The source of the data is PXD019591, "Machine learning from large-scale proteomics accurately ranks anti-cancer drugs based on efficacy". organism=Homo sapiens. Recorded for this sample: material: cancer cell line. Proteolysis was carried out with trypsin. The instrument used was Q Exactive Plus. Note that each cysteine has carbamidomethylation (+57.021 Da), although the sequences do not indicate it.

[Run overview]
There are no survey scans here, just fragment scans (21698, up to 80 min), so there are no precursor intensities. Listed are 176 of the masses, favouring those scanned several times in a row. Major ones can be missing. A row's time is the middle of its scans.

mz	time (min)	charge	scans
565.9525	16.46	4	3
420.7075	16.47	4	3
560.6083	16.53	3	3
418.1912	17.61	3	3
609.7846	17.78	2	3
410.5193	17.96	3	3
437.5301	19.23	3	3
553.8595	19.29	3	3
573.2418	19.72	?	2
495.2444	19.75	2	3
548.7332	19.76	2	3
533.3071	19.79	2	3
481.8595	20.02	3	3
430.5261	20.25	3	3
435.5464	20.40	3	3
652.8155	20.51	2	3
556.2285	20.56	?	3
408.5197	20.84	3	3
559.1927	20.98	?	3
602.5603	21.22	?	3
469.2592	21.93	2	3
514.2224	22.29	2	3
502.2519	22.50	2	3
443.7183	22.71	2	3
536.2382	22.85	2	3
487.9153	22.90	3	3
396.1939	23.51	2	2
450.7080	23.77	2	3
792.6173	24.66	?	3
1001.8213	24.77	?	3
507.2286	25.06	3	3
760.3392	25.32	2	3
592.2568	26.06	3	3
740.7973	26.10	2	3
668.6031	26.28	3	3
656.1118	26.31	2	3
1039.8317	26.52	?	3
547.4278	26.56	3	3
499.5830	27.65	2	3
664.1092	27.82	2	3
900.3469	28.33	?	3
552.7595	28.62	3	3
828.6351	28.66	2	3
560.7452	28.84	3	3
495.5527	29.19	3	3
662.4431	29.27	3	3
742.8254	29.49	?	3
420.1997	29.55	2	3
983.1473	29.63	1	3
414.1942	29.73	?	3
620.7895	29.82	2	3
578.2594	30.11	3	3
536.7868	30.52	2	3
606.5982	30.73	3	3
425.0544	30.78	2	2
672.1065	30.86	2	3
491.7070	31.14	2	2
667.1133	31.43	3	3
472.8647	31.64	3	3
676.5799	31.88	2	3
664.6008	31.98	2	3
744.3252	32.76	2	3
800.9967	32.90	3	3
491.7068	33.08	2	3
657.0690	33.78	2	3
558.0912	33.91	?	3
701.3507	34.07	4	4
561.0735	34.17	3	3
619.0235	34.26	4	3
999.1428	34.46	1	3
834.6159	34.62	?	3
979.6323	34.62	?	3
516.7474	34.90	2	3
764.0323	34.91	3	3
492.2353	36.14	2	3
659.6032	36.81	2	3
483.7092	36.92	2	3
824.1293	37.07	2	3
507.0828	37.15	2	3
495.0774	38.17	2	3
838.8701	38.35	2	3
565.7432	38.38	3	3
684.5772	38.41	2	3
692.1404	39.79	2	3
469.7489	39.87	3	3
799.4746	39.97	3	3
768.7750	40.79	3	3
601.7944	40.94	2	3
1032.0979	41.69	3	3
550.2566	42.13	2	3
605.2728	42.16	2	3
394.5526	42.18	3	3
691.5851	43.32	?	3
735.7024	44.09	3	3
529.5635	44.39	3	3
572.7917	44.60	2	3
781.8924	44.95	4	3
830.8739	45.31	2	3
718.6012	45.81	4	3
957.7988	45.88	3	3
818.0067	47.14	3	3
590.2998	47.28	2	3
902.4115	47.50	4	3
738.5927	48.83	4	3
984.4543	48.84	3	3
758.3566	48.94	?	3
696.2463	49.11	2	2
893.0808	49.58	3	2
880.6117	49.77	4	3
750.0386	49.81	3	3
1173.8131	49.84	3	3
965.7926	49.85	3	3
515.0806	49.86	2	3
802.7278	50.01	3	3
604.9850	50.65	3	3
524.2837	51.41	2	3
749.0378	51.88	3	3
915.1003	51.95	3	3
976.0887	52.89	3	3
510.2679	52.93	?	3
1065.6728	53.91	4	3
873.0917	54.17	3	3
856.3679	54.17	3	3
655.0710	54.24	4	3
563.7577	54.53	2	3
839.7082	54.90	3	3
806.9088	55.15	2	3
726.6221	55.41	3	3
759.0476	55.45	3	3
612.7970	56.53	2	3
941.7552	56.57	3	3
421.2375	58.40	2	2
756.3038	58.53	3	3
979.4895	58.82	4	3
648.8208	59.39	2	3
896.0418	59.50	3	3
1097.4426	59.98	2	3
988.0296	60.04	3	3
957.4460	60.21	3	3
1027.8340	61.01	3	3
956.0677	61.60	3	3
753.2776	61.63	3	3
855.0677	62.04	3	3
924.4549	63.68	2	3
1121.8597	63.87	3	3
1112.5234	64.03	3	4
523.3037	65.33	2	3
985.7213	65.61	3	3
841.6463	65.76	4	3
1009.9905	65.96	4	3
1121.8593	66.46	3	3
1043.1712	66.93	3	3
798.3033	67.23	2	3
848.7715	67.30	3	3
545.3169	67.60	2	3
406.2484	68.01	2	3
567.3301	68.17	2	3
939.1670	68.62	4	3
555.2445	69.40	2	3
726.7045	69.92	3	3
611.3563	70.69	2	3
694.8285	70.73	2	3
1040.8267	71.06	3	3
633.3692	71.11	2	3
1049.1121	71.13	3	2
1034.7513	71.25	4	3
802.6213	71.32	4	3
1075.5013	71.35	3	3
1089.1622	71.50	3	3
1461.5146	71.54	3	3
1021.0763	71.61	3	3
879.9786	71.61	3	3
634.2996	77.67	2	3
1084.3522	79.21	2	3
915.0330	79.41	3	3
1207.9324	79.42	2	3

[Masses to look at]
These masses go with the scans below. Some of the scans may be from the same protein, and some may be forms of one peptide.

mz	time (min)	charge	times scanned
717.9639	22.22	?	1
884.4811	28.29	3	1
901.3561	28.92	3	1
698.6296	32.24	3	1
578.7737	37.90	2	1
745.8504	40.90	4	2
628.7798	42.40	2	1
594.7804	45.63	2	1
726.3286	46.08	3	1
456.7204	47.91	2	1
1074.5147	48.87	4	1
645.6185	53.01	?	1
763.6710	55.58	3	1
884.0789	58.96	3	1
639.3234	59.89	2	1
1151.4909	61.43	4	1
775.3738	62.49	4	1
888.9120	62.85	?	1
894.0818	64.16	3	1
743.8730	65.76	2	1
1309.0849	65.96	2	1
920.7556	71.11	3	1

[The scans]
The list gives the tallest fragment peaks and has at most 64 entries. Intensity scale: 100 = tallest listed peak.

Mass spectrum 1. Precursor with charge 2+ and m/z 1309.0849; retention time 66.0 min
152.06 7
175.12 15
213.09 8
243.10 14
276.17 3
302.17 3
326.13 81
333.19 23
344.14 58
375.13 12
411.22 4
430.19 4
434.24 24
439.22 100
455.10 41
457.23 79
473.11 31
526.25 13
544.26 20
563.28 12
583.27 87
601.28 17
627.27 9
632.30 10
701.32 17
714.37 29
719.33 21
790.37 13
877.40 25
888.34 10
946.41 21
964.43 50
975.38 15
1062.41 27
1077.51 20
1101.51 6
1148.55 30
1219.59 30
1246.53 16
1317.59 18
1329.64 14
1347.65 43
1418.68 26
Plausible peptides:
1. [+42.0106]-AETLSGLGDSGAAGAAALSSASS[+79.9663]ETGTR	probable
2. [+42.0106]-AETLSGLGDSGAAGAAALSSAS[+79.9663]SETGTR	outside chance
Marked peaks (first sequence):
y1	175.12
y2	276.17
y3	333.19
y4	434.24
y5	563.28
y8	888.34
y9	975.38
y10	1062.41
y12	1246.53
b2	243.10
b3	344.14
b4	457.23
b5	544.26
b6	601.28
b7	714.37
b12	1101.51
y6-H3PO4	632.30
y7-H3PO4	719.33
y8-H3PO4	790.37
y9-H3PO4	877.40
y10-H3PO4	964.43
y11-H3PO4	1077.51
y12-H3PO4	1148.55
y13-H3PO4	1219.59
y15-H3PO4	1347.65
y16-H3PO4	1418.68
b3-H2O	326.13
b4-H2O	439.22
b5-H2O	526.25
b6-H2O	583.27
int(TLS)	302.17

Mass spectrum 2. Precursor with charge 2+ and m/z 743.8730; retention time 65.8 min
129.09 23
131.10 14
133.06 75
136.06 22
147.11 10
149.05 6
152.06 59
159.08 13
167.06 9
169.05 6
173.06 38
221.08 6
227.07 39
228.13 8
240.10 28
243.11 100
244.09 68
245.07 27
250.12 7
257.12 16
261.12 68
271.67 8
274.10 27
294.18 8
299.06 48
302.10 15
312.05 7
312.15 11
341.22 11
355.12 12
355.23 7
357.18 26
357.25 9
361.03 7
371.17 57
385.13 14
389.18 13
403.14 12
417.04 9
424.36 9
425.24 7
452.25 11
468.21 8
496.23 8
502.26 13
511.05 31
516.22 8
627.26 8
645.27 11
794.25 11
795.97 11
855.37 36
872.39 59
Plausible peptides:
1. SADELENLILQQN	secure
Marked peaks:
y1	133.06
y2	261.12
y3	389.18
y4	502.26
b2	159.08
b3	274.10
b4	403.14
b5	516.22
b6	645.27
b8	872.39
y2-H2O	243.11
y2-NH3	244.09
y3-H2O	371.17
b4-H2O	385.13
b6-H2O	627.26
b8-NH3	855.37
int(NLI)	341.22
int(ILQ)	355.23
int(LEN)	357.18

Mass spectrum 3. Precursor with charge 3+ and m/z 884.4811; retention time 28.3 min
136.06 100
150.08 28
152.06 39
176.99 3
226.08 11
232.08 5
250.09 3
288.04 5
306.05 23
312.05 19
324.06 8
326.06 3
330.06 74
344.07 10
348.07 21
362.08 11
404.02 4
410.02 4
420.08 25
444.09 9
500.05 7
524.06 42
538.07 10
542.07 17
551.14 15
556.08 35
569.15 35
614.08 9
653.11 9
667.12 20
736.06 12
Plausible peptides: no confident match

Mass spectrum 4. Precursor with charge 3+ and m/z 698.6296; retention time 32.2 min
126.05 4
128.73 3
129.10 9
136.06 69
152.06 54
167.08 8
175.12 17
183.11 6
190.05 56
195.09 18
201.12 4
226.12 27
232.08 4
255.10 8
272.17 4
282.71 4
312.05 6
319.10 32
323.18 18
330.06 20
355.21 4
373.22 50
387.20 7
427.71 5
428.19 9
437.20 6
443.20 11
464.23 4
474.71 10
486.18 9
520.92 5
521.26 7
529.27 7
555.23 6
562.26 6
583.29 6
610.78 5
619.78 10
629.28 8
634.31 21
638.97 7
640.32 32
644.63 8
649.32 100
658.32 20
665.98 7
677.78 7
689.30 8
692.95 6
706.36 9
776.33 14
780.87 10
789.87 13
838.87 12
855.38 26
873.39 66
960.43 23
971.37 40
Plausible peptides: no reliable match

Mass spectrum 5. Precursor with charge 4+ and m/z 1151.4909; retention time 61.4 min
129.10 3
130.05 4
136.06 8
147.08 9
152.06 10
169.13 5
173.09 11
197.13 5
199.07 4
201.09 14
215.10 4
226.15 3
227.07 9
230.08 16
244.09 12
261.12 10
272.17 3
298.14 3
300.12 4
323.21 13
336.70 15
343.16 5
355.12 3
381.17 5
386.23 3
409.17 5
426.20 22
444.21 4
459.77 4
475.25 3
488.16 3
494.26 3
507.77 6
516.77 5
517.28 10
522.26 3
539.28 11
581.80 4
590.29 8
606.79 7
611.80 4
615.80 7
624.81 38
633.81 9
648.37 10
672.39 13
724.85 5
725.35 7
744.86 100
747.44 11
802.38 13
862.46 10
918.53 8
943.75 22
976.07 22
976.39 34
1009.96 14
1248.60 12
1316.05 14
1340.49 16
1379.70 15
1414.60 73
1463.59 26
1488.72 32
Plausible peptides:
1. AEPPKPEVVDSTESIPVS[+79.9663]DEDS[+79.9663]DAMVDDPNDEDFVPFRPR	outside chance
2. AEPPKPEVVDS[+79.9663]TESIPVSDEDS[+79.9663]DAMVDDPNDEDFVPFRPR	outside chance
3. AEPPKPEVVDS[+79.9663]TESIPVS[+79.9663]DEDSDAMVDDPNDEDFVPFRPR	outside chance
4. AEPPKPEVVDSTES[+79.9663]IPVSDEDS[+79.9663]DAMVDDPNDEDFVPFRPR	outside chance
Marked peaks (first sequence):
y2	272.17
y5	672.39
y5^2	336.70
y6^2	386.23
y7	918.53
y7^2	459.77
y8^2	517.28
y9^2	581.80
y12	1488.72
y12^2	744.86
y13^2	802.38
b2	201.09
b3	298.14
y25-H3PO4^2	1463.59
b14-H2O^2	724.85
a2	173.09
int(PPK)	323.21
int(PPKPEV)	648.37
b14-H2O^2 M+1	725.35

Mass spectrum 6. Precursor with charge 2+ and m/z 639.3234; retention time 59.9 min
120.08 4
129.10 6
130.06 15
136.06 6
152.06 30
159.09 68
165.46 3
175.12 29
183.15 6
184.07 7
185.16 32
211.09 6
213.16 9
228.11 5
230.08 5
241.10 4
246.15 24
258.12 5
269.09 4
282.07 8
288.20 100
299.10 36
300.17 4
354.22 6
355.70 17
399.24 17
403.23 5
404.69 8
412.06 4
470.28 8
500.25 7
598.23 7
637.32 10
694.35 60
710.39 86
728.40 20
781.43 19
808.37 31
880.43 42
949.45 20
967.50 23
Plausible peptides:
1. VIWAPLGGGT[+79.9663]AR	secure
Marked peaks:
y1	175.12
y2	246.15
y6	598.23
y8	808.37
y8^2	404.69
b2	213.16
b3	399.24
b4	470.28
y6-H3PO4	500.25
y8-H3PO4	710.39
y8-H3PO4^2	355.70
y9-H3PO4	781.43
y10-H3PO4	967.50
a2	185.16
int(WA)	258.12
int(IW)	300.17
imm(W)	159.09

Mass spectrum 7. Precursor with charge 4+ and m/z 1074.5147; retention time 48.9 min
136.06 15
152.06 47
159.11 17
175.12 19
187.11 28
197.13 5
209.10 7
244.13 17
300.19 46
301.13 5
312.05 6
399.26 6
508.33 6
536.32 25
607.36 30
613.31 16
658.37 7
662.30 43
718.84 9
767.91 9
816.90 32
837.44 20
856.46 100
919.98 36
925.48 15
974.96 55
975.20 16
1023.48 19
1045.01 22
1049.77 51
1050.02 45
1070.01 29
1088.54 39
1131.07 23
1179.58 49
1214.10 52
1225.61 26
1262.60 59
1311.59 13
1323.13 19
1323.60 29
Plausible peptides:
1. SVLVHAGSQGQSSALLHPS[+79.9663]PTNQQASPVIHYS[+79.9663]PTNQQLR	outside chance
2. SVLVHAGS[+79.9663]QGQSSALLHPSPTNQQASPVIHYS[+79.9663]PTNQQLR	outside chance
3. SVLVHAGSQGQSS[+79.9663]ALLHPSPTNQQASPVIHYS[+79.9663]PTNQQLR	outside chance
4. SVLVHAGSQGQS[+79.9663]SALLHPSPTNQQASPVIHYS[+79.9663]PTNQQLR	outside chance
Marked peaks (first sequence):
y1	175.12
y5	658.37
y7	856.46
y8	1023.48
y10	1323.60
y10^2	662.30
y11^2	718.84
y13^2	816.90
b2	187.11
b3	300.19
b4	399.26
b5	536.32
b6	607.36
y8-H3PO4	925.48
y9-H3PO4	1088.54
y10-H3PO4	1225.61
y10-H3PO4^2	613.31
y13-H3PO4^2	767.91
y20-H3PO4^2	1131.07
b19-H3PO4^2	919.98
b26-H2O^2	1323.13
a2	159.11
a5	508.33
parent-H3PO4^4	1050.02
parent-H2O^4	1070.01
int(PV)	197.13
int(HA)	209.10
int(HY)	301.13

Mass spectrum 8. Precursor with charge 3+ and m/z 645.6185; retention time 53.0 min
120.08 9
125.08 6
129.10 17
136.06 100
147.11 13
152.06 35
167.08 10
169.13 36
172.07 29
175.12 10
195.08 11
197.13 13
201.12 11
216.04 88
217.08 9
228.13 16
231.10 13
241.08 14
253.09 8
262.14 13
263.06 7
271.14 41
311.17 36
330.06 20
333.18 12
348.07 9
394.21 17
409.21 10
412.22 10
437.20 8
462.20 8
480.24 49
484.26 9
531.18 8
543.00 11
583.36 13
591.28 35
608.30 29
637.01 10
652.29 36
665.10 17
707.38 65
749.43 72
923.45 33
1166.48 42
Plausible peptides:
1. EEPVNTVY[+79.9663]SEVQFADK	secure
Marked peaks:
y1	147.11
y2	262.14
y3	333.18
y4	480.24
y5	608.30
y6	707.38
y8	923.45
y9	1166.48
y1-H2O	129.10
y5-NH3	591.28
b2-H2O	241.08
b4-H2O	437.20
b6-H2O	652.29
a2	231.10
int(PVN)	311.17
int(PVNT)	412.22
int(QFAD)	462.20
int(TVY[+79.9663]S)	531.18
imm(F)	120.08
imm(Y(ph))	216.04

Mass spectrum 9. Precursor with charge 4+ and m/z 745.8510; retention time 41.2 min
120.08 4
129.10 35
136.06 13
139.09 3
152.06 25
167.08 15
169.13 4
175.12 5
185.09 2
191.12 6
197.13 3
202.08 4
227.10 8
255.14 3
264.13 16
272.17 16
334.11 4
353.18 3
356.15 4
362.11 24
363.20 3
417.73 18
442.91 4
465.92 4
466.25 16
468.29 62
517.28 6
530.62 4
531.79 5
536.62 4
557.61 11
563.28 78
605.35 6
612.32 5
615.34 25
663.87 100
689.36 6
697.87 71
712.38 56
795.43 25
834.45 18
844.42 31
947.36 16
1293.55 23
Plausible peptides:
1. AFKPEETSSNSDPPS[+79.9663]PPVLNNSHPVPR	probable
Marked peaks:
y1	175.12
y2	272.17
y4	468.29
y5	605.35
y9^2	517.28
y11^2	615.34
y12^2	663.87
y12^3	442.91
y15^2	844.42
y15^3	563.28
b12	1293.55
y2-NH3	255.14
y15-H3PO4^2	795.43
a2	191.12
int(PV-CO)	169.13
int(PV)	197.13
int(SN)	202.08
int(PE)	227.10
int(PEE)	356.15
int(PPS[+79.9663])	362.11
imm(F)	120.08

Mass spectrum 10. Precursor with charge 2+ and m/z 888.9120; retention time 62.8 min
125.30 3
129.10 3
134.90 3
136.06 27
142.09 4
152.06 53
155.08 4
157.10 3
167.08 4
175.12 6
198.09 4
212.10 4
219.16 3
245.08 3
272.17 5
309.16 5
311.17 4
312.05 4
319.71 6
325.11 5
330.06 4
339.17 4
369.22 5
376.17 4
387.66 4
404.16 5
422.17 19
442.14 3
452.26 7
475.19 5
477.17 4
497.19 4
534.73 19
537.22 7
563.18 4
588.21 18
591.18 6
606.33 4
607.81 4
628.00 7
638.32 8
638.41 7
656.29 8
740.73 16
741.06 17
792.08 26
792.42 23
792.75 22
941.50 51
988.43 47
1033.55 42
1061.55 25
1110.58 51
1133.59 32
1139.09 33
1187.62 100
Plausible peptides: not identified

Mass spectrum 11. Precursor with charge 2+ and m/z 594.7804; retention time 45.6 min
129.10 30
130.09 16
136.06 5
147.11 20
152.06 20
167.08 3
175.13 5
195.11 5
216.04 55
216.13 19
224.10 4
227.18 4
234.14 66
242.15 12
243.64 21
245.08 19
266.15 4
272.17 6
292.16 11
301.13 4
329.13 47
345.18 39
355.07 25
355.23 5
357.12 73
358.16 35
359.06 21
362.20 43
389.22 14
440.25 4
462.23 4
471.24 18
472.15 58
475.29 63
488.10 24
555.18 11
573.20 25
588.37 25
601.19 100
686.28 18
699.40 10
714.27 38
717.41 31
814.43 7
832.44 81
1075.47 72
Plausible peptides:
1. IY[+79.9663]DEILQSK	secure
Marked peaks:
y1	147.11
y2	234.14
y3	362.20
y4	475.29
y5	588.37
y6	717.41
y7	832.44
y8	1075.47
b2	357.12
b3	472.15
b4	601.19
b5	714.27
y1-H2O	129.10
y1-NH3	130.09
y2-H2O	216.13
y3-NH3	345.18
y6-H2O	699.40
y7-H2O	814.43
a2	329.13
a4	573.20
a5	686.28
int(IL)	227.18
int(LQ)	242.15
int(DE)	245.08
int(ILQ)	355.23
int(DEI)	358.16
int(Y[+79.9663]D)	359.06
int(DEIL)	471.24
int(Y[+79.9663]DE)	488.10
imm(Y(ph))	216.04

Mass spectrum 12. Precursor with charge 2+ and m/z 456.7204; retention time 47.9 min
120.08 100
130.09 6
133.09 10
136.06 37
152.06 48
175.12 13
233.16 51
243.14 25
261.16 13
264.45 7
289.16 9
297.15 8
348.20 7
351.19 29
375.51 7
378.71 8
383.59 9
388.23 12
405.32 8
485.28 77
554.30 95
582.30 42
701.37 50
Plausible peptides:
1. LFS[+79.9663]PVNR	secure
Marked peaks:
y1	175.12
y2	289.16
y3	388.23
y4	485.28
y4^2	243.14
b2	261.16
y5-H3PO4	554.30
y6-H3PO4	701.37
y6-H3PO4^2	351.19
a2	233.16
imm(F)	120.08

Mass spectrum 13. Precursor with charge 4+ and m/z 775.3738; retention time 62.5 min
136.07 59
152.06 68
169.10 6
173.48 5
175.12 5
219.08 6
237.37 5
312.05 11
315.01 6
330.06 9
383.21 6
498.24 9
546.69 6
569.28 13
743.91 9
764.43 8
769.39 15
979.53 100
Plausible peptides:
1. S[+79.9663]KSLS[+79.9663]PSLLGYQQPALM[+15.9949]AAPLSLADAHR	outside chance
2. SKS[+79.9663]LS[+79.9663]PSLLGYQQPALM[+15.9949]AAPLSLADAHR	outside chance
3. SKSLS[+79.9663]PS[+79.9663]LLGYQQPALM[+15.9949]AAPLSLADAHR	outside chance
4. SKSLS[+79.9663]PSLLGY[+79.9663]QQPALM[+15.9949]AAPLSLADAHR	outside chance
Marked peaks (first sequence):
y1	175.12
y3	383.21
y4	498.24
y5	569.28
y7	769.39
y9	979.53
int(PA)	169.10
int(M[+15.9949]A)	219.08

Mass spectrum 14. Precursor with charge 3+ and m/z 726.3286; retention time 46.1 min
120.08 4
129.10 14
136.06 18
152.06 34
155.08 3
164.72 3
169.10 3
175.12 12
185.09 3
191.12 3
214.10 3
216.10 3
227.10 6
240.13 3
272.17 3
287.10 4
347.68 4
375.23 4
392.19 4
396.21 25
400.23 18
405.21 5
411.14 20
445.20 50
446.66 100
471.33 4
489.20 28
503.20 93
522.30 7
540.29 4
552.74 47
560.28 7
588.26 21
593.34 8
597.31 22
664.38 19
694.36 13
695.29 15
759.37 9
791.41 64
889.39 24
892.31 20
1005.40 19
Plausible peptides:
1. RHS[+79.9663]CAEALVALPPGAS[+79.9663]PQR	secure
Marked peaks:
y1	175.12
y3	400.23
y6	695.29
y8	889.39
y8^2	445.20
b6^2	411.14
b7	892.31
b7^2	446.66
b8	1005.40
b8^2	503.20
b9^2	552.74
b10^2	588.26
y5-H3PO4	540.29
y6-H3PO4	597.31
y7-H3PO4	694.36
y7-H3PO4^2	347.68
y8-H3PO4	791.41
y8-H3PO4^2	396.21
int(PG)	155.08

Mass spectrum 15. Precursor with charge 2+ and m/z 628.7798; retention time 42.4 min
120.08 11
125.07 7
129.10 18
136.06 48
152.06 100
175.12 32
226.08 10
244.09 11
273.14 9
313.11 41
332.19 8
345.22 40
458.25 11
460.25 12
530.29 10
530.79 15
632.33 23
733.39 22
Plausible peptides:
1. NES[+79.9663]LTATDGLR	secure
Marked peaks:
y1	175.12
y3	345.22
y4	460.25
y6	632.33
y7	733.39
b2	244.09
y9-H3PO4^2	458.25
b2-H2O	226.08
b3-H3PO4	313.11

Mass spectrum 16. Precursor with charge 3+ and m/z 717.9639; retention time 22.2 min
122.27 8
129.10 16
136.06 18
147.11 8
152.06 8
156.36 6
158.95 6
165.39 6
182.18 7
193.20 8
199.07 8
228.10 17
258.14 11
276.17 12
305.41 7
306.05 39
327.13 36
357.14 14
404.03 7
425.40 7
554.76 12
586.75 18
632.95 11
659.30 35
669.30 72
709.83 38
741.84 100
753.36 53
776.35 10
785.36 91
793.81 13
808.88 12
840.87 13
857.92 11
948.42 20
Plausible peptides:
1. SAS[+79.9663]EQSPNVSHSAHM[+15.9949]TETR	uncertain
2. S[+79.9663]ASEQSPNVSHSAHM[+15.9949]TETR	uncertain
3. SASEQS[+79.9663]PNVSHSAHM[+15.9949]TETR	outside chance
Marked peaks (first sequence):
y2	276.17
y8	948.42
y10^2	586.75
y13^2	741.84
y14^2	785.36
y10-CH4SO^2	554.76
y14-CH4SO^2	753.36
y14-H2O^2	776.35
y15-NH3^2	840.87
b3-H3PO4	228.10
b4-H3PO4	357.14

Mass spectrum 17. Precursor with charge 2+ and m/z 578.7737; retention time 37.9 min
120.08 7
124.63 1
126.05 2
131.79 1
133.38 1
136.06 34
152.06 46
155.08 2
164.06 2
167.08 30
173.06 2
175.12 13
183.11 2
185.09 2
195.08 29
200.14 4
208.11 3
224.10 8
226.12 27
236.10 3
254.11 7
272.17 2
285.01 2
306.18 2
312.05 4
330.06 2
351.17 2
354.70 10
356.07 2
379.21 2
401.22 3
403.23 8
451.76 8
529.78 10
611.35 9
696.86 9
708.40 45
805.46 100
Plausible peptides:
1. SS[+79.9663]PPPPLPER	probable
2. S[+79.9663]SPPPPLPER	outside chance
Marked peaks (first sequence):
y1	175.12
y3	401.22
y5	611.35
y5^2	306.18
y6	708.40
y6^2	354.70
y7	805.46
y7^2	403.23
y8^2	451.76
b3-H3PO4	254.11
b4-H3PO4	351.17
parent-H3PO4^2	529.78

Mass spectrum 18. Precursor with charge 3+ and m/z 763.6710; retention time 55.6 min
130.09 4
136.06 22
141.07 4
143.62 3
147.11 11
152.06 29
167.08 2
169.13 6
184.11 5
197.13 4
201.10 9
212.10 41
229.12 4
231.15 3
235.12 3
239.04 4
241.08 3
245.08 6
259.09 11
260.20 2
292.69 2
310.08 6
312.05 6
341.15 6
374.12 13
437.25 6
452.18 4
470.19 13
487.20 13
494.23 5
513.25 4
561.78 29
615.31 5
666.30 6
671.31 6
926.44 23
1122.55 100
Plausible peptides:
1. S[+79.9663]AAEELDEEIPVSSHYFASK	probable
Marked peaks:
y1	147.11
y5	615.31
y8	926.44
y9^2	513.25
y10	1122.55
y10^2	561.78
b2	239.04
b3	310.08
y1-NH3	130.09
b2-H3PO4	141.07
b3-H3PO4	212.10
b4-H3PO4	341.15
b5-H3PO4	470.19
int(PV-CO)	169.13
int(PV)	197.13
int(LD)	229.12
int(EE-H2O)	241.08
int(DE)	245.08
int(EE)	259.09
int(DEE)	374.12
int(EELD)	487.20
int(PVSSHY)	671.31

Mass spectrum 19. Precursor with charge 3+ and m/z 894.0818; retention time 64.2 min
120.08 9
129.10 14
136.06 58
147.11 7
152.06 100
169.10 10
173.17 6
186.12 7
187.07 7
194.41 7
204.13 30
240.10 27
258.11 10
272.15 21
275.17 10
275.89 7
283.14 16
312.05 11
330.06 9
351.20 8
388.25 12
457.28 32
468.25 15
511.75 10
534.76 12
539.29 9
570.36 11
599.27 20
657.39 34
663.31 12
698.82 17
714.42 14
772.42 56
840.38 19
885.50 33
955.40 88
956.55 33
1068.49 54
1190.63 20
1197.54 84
Plausible peptides:
1. DRPVAGEDDLEQATEALDSIS[+79.9663]LAGK	probable
Marked peaks:
y1	147.11
y2	204.13
y3	275.17
y4	388.25
b4	468.25
b5	539.29
b8	840.38
b9	955.40
b10	1068.49
b10^2	534.76
b11	1197.54
b11^2	599.27
b12^2	663.31
b13^2	698.82
y1-H2O	129.10
y2-H2O	186.12
y5-H3PO4	457.28
y6-H3PO4	570.36
y7-H3PO4	657.39
y8-H3PO4	772.42
y9-H3PO4	885.50
y10-H3PO4	956.55
int(GE)	187.07
int(EQ-H2O)	240.10
int(EQ)	258.11

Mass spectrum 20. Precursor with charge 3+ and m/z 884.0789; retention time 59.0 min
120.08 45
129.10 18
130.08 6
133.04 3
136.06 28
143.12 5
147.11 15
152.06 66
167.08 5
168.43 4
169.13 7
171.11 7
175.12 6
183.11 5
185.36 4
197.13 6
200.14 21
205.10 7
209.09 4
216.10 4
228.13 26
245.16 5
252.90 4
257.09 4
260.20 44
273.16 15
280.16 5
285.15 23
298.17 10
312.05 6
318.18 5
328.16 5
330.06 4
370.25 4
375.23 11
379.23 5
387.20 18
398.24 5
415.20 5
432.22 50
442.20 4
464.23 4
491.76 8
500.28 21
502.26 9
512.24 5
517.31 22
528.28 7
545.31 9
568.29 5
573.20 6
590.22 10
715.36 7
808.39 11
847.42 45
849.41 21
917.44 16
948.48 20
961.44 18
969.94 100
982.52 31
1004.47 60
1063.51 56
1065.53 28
Plausible peptides:
1. FGINIPS[+79.9663]PEHSNTIDVCNTVDIK	probable
2. FGINIPSPEHSNT[+79.9663]IDVCNTVDIK	outside chance
Marked peaks (first sequence):
y1	147.11
y2	260.20
y3	375.23
y7	849.41
y8	948.48
y9	1063.51
y14^2	808.39
b2	205.10
b3	318.18
b4	432.22
b5	545.31
y1-H2O	129.10
y1-NH3	130.08
y18-H3PO4^2	1004.47
b4-NH3	415.20
b5-NH3	528.28
a5	517.31
int(GIN)	285.15
int(GINI)	398.24
imm(F)	120.08
imm(C(cam))	133.04

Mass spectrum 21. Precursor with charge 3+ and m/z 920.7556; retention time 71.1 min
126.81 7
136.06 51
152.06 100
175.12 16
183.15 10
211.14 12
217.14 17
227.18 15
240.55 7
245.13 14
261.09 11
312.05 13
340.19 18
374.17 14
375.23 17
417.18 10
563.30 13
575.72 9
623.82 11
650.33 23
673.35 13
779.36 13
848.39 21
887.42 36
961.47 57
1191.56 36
Plausible peptides:
1. IMEFSAPLPLENETEIS[+79.9663]ESGMTVR	probable
Marked peaks:
y1	175.12
y3	375.23
y5	563.30
y6	650.33
y7	779.36
b2	245.13
b3	374.17
y8-H3PO4	848.39
y9-H3PO4	961.47
y11-H3PO4	1191.56
y16-H3PO4^2	887.42
a2	217.14
int(PL-CO)	183.15
int(PL)	211.14
int(ME)	261.09
int(PLE)	340.19

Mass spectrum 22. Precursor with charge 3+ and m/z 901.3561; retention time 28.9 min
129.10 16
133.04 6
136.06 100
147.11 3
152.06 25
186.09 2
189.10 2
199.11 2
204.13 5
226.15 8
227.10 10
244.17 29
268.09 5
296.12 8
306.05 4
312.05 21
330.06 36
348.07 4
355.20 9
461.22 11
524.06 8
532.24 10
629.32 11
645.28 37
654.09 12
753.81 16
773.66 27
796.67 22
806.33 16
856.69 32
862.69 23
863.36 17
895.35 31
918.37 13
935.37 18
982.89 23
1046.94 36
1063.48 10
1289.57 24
Plausible peptides:
1. ESS[+79.9663]PEKEAEEGCPEKESEEGCPK	favoured
2. ES[+79.9663]SPEKEAEEGCPEKESEEGCPK	outside chance
Marked peaks (first sequence):
y1	147.11
y2	244.17
y4	461.22
y7	806.33
y8	935.37
y9	1063.48
y9^2	532.24
y11	1289.57
y11^2	645.28
y13^2	753.81
y16^2	918.37
y17^2	982.89
y18^2	1046.94
y20^3	773.66
y1-H2O	129.10
y2-H2O	226.15
parent-H2O^3	895.35
int(PE-CO)	199.11
int(PE)	227.10
int(PEK)	355.20
imm(C(cam))	133.04

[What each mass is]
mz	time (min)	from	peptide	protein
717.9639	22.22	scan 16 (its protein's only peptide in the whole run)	SAS[+79.9663]EQSPNVSHSAHM[+15.9949]TETR (site uncertain)	HIVEP3 (rests on one peptide)
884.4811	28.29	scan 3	no label	-
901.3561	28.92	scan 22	ESS[+79.9663]PEKEAEEGCPEKESEEGCPK (site uncertain)	HTATSF1
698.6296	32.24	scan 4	no label	-
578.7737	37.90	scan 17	SS[+79.9663]PPPPLPER (site uncertain)	PTPN22
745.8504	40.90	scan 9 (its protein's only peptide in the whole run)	AFKPEETSSNSDPPS[+79.9663]PPVLNNSHPVPR	ZFC3H1 (rests on one peptide)
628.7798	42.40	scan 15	NES[+79.9663]LTATDGLR	SH3PXD2A
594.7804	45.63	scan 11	IY[+79.9663]DEILQSK	CD84
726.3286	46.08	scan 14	RHS[+79.9663]CAEALVALPPGAS[+79.9663]PQR	NFATC2
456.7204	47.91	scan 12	LFS[+79.9663]PVNR	NUP98
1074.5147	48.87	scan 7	SVLVHAGSQGQSSALLHPS[+79.9663]PTNQQASPVIHYS[+79.9663]PTNQQLR (site uncertain)	NFATC2
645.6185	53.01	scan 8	EEPVNTVY[+79.9663]SEVQFADK	CD84
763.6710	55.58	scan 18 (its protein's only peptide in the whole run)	S[+79.9663]AAEELDEEIPVSSHYFASK	BLM (rests on one peptide)
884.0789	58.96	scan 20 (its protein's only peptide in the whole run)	FGINIPS[+79.9663]PEHSNTIDVCNTVDIK (site uncertain)	MSL2 (rests on one peptide)
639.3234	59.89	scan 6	VIWAPLGGGT[+79.9663]AR	ARHGAP22
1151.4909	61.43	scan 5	AEPPKPEVVDSTESIPVS[+79.9663]DEDS[+79.9663]DAMVDDPNDEDFVPFRPR (only a guess)	ZMYM3, if the peptide is right
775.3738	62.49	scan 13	S[+79.9663]KSLS[+79.9663]PSLLGYQQPALM[+15.9949]AAPLSLADAHR (only a guess)	NFATC2, if the peptide is right
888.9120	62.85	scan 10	no label	-
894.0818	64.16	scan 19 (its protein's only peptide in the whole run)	DRPVAGEDDLEQATEALDSIS[+79.9663]LAGK	WDR81 (rests on one peptide)
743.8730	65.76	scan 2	SADELENLILQQN	NOL4L (or a close relative)
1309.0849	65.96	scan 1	[+42.0106]-AETLSGLGDSGAAGAAALSSASS[+79.9663]ETGTR (site uncertain)	SAFB
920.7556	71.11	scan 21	IMEFSAPLPLENETEIS[+79.9663]ESGMTVR	CEP170

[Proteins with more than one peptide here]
- Scans 7 and 14: 2 peptides of Nuclear factor of activated T-cells, cytoplasmic 2 (NFATC2, Q13469). These scans cover residues 253-271 and 783-821 of its 925 residues. Scan 13 may belong here too.
- Scans 8 and 11: 2 peptides of SLAM family member 5 (CD84, Q9UIB8). These scans cover residues 295-303 and 309-324 of its 345 residues.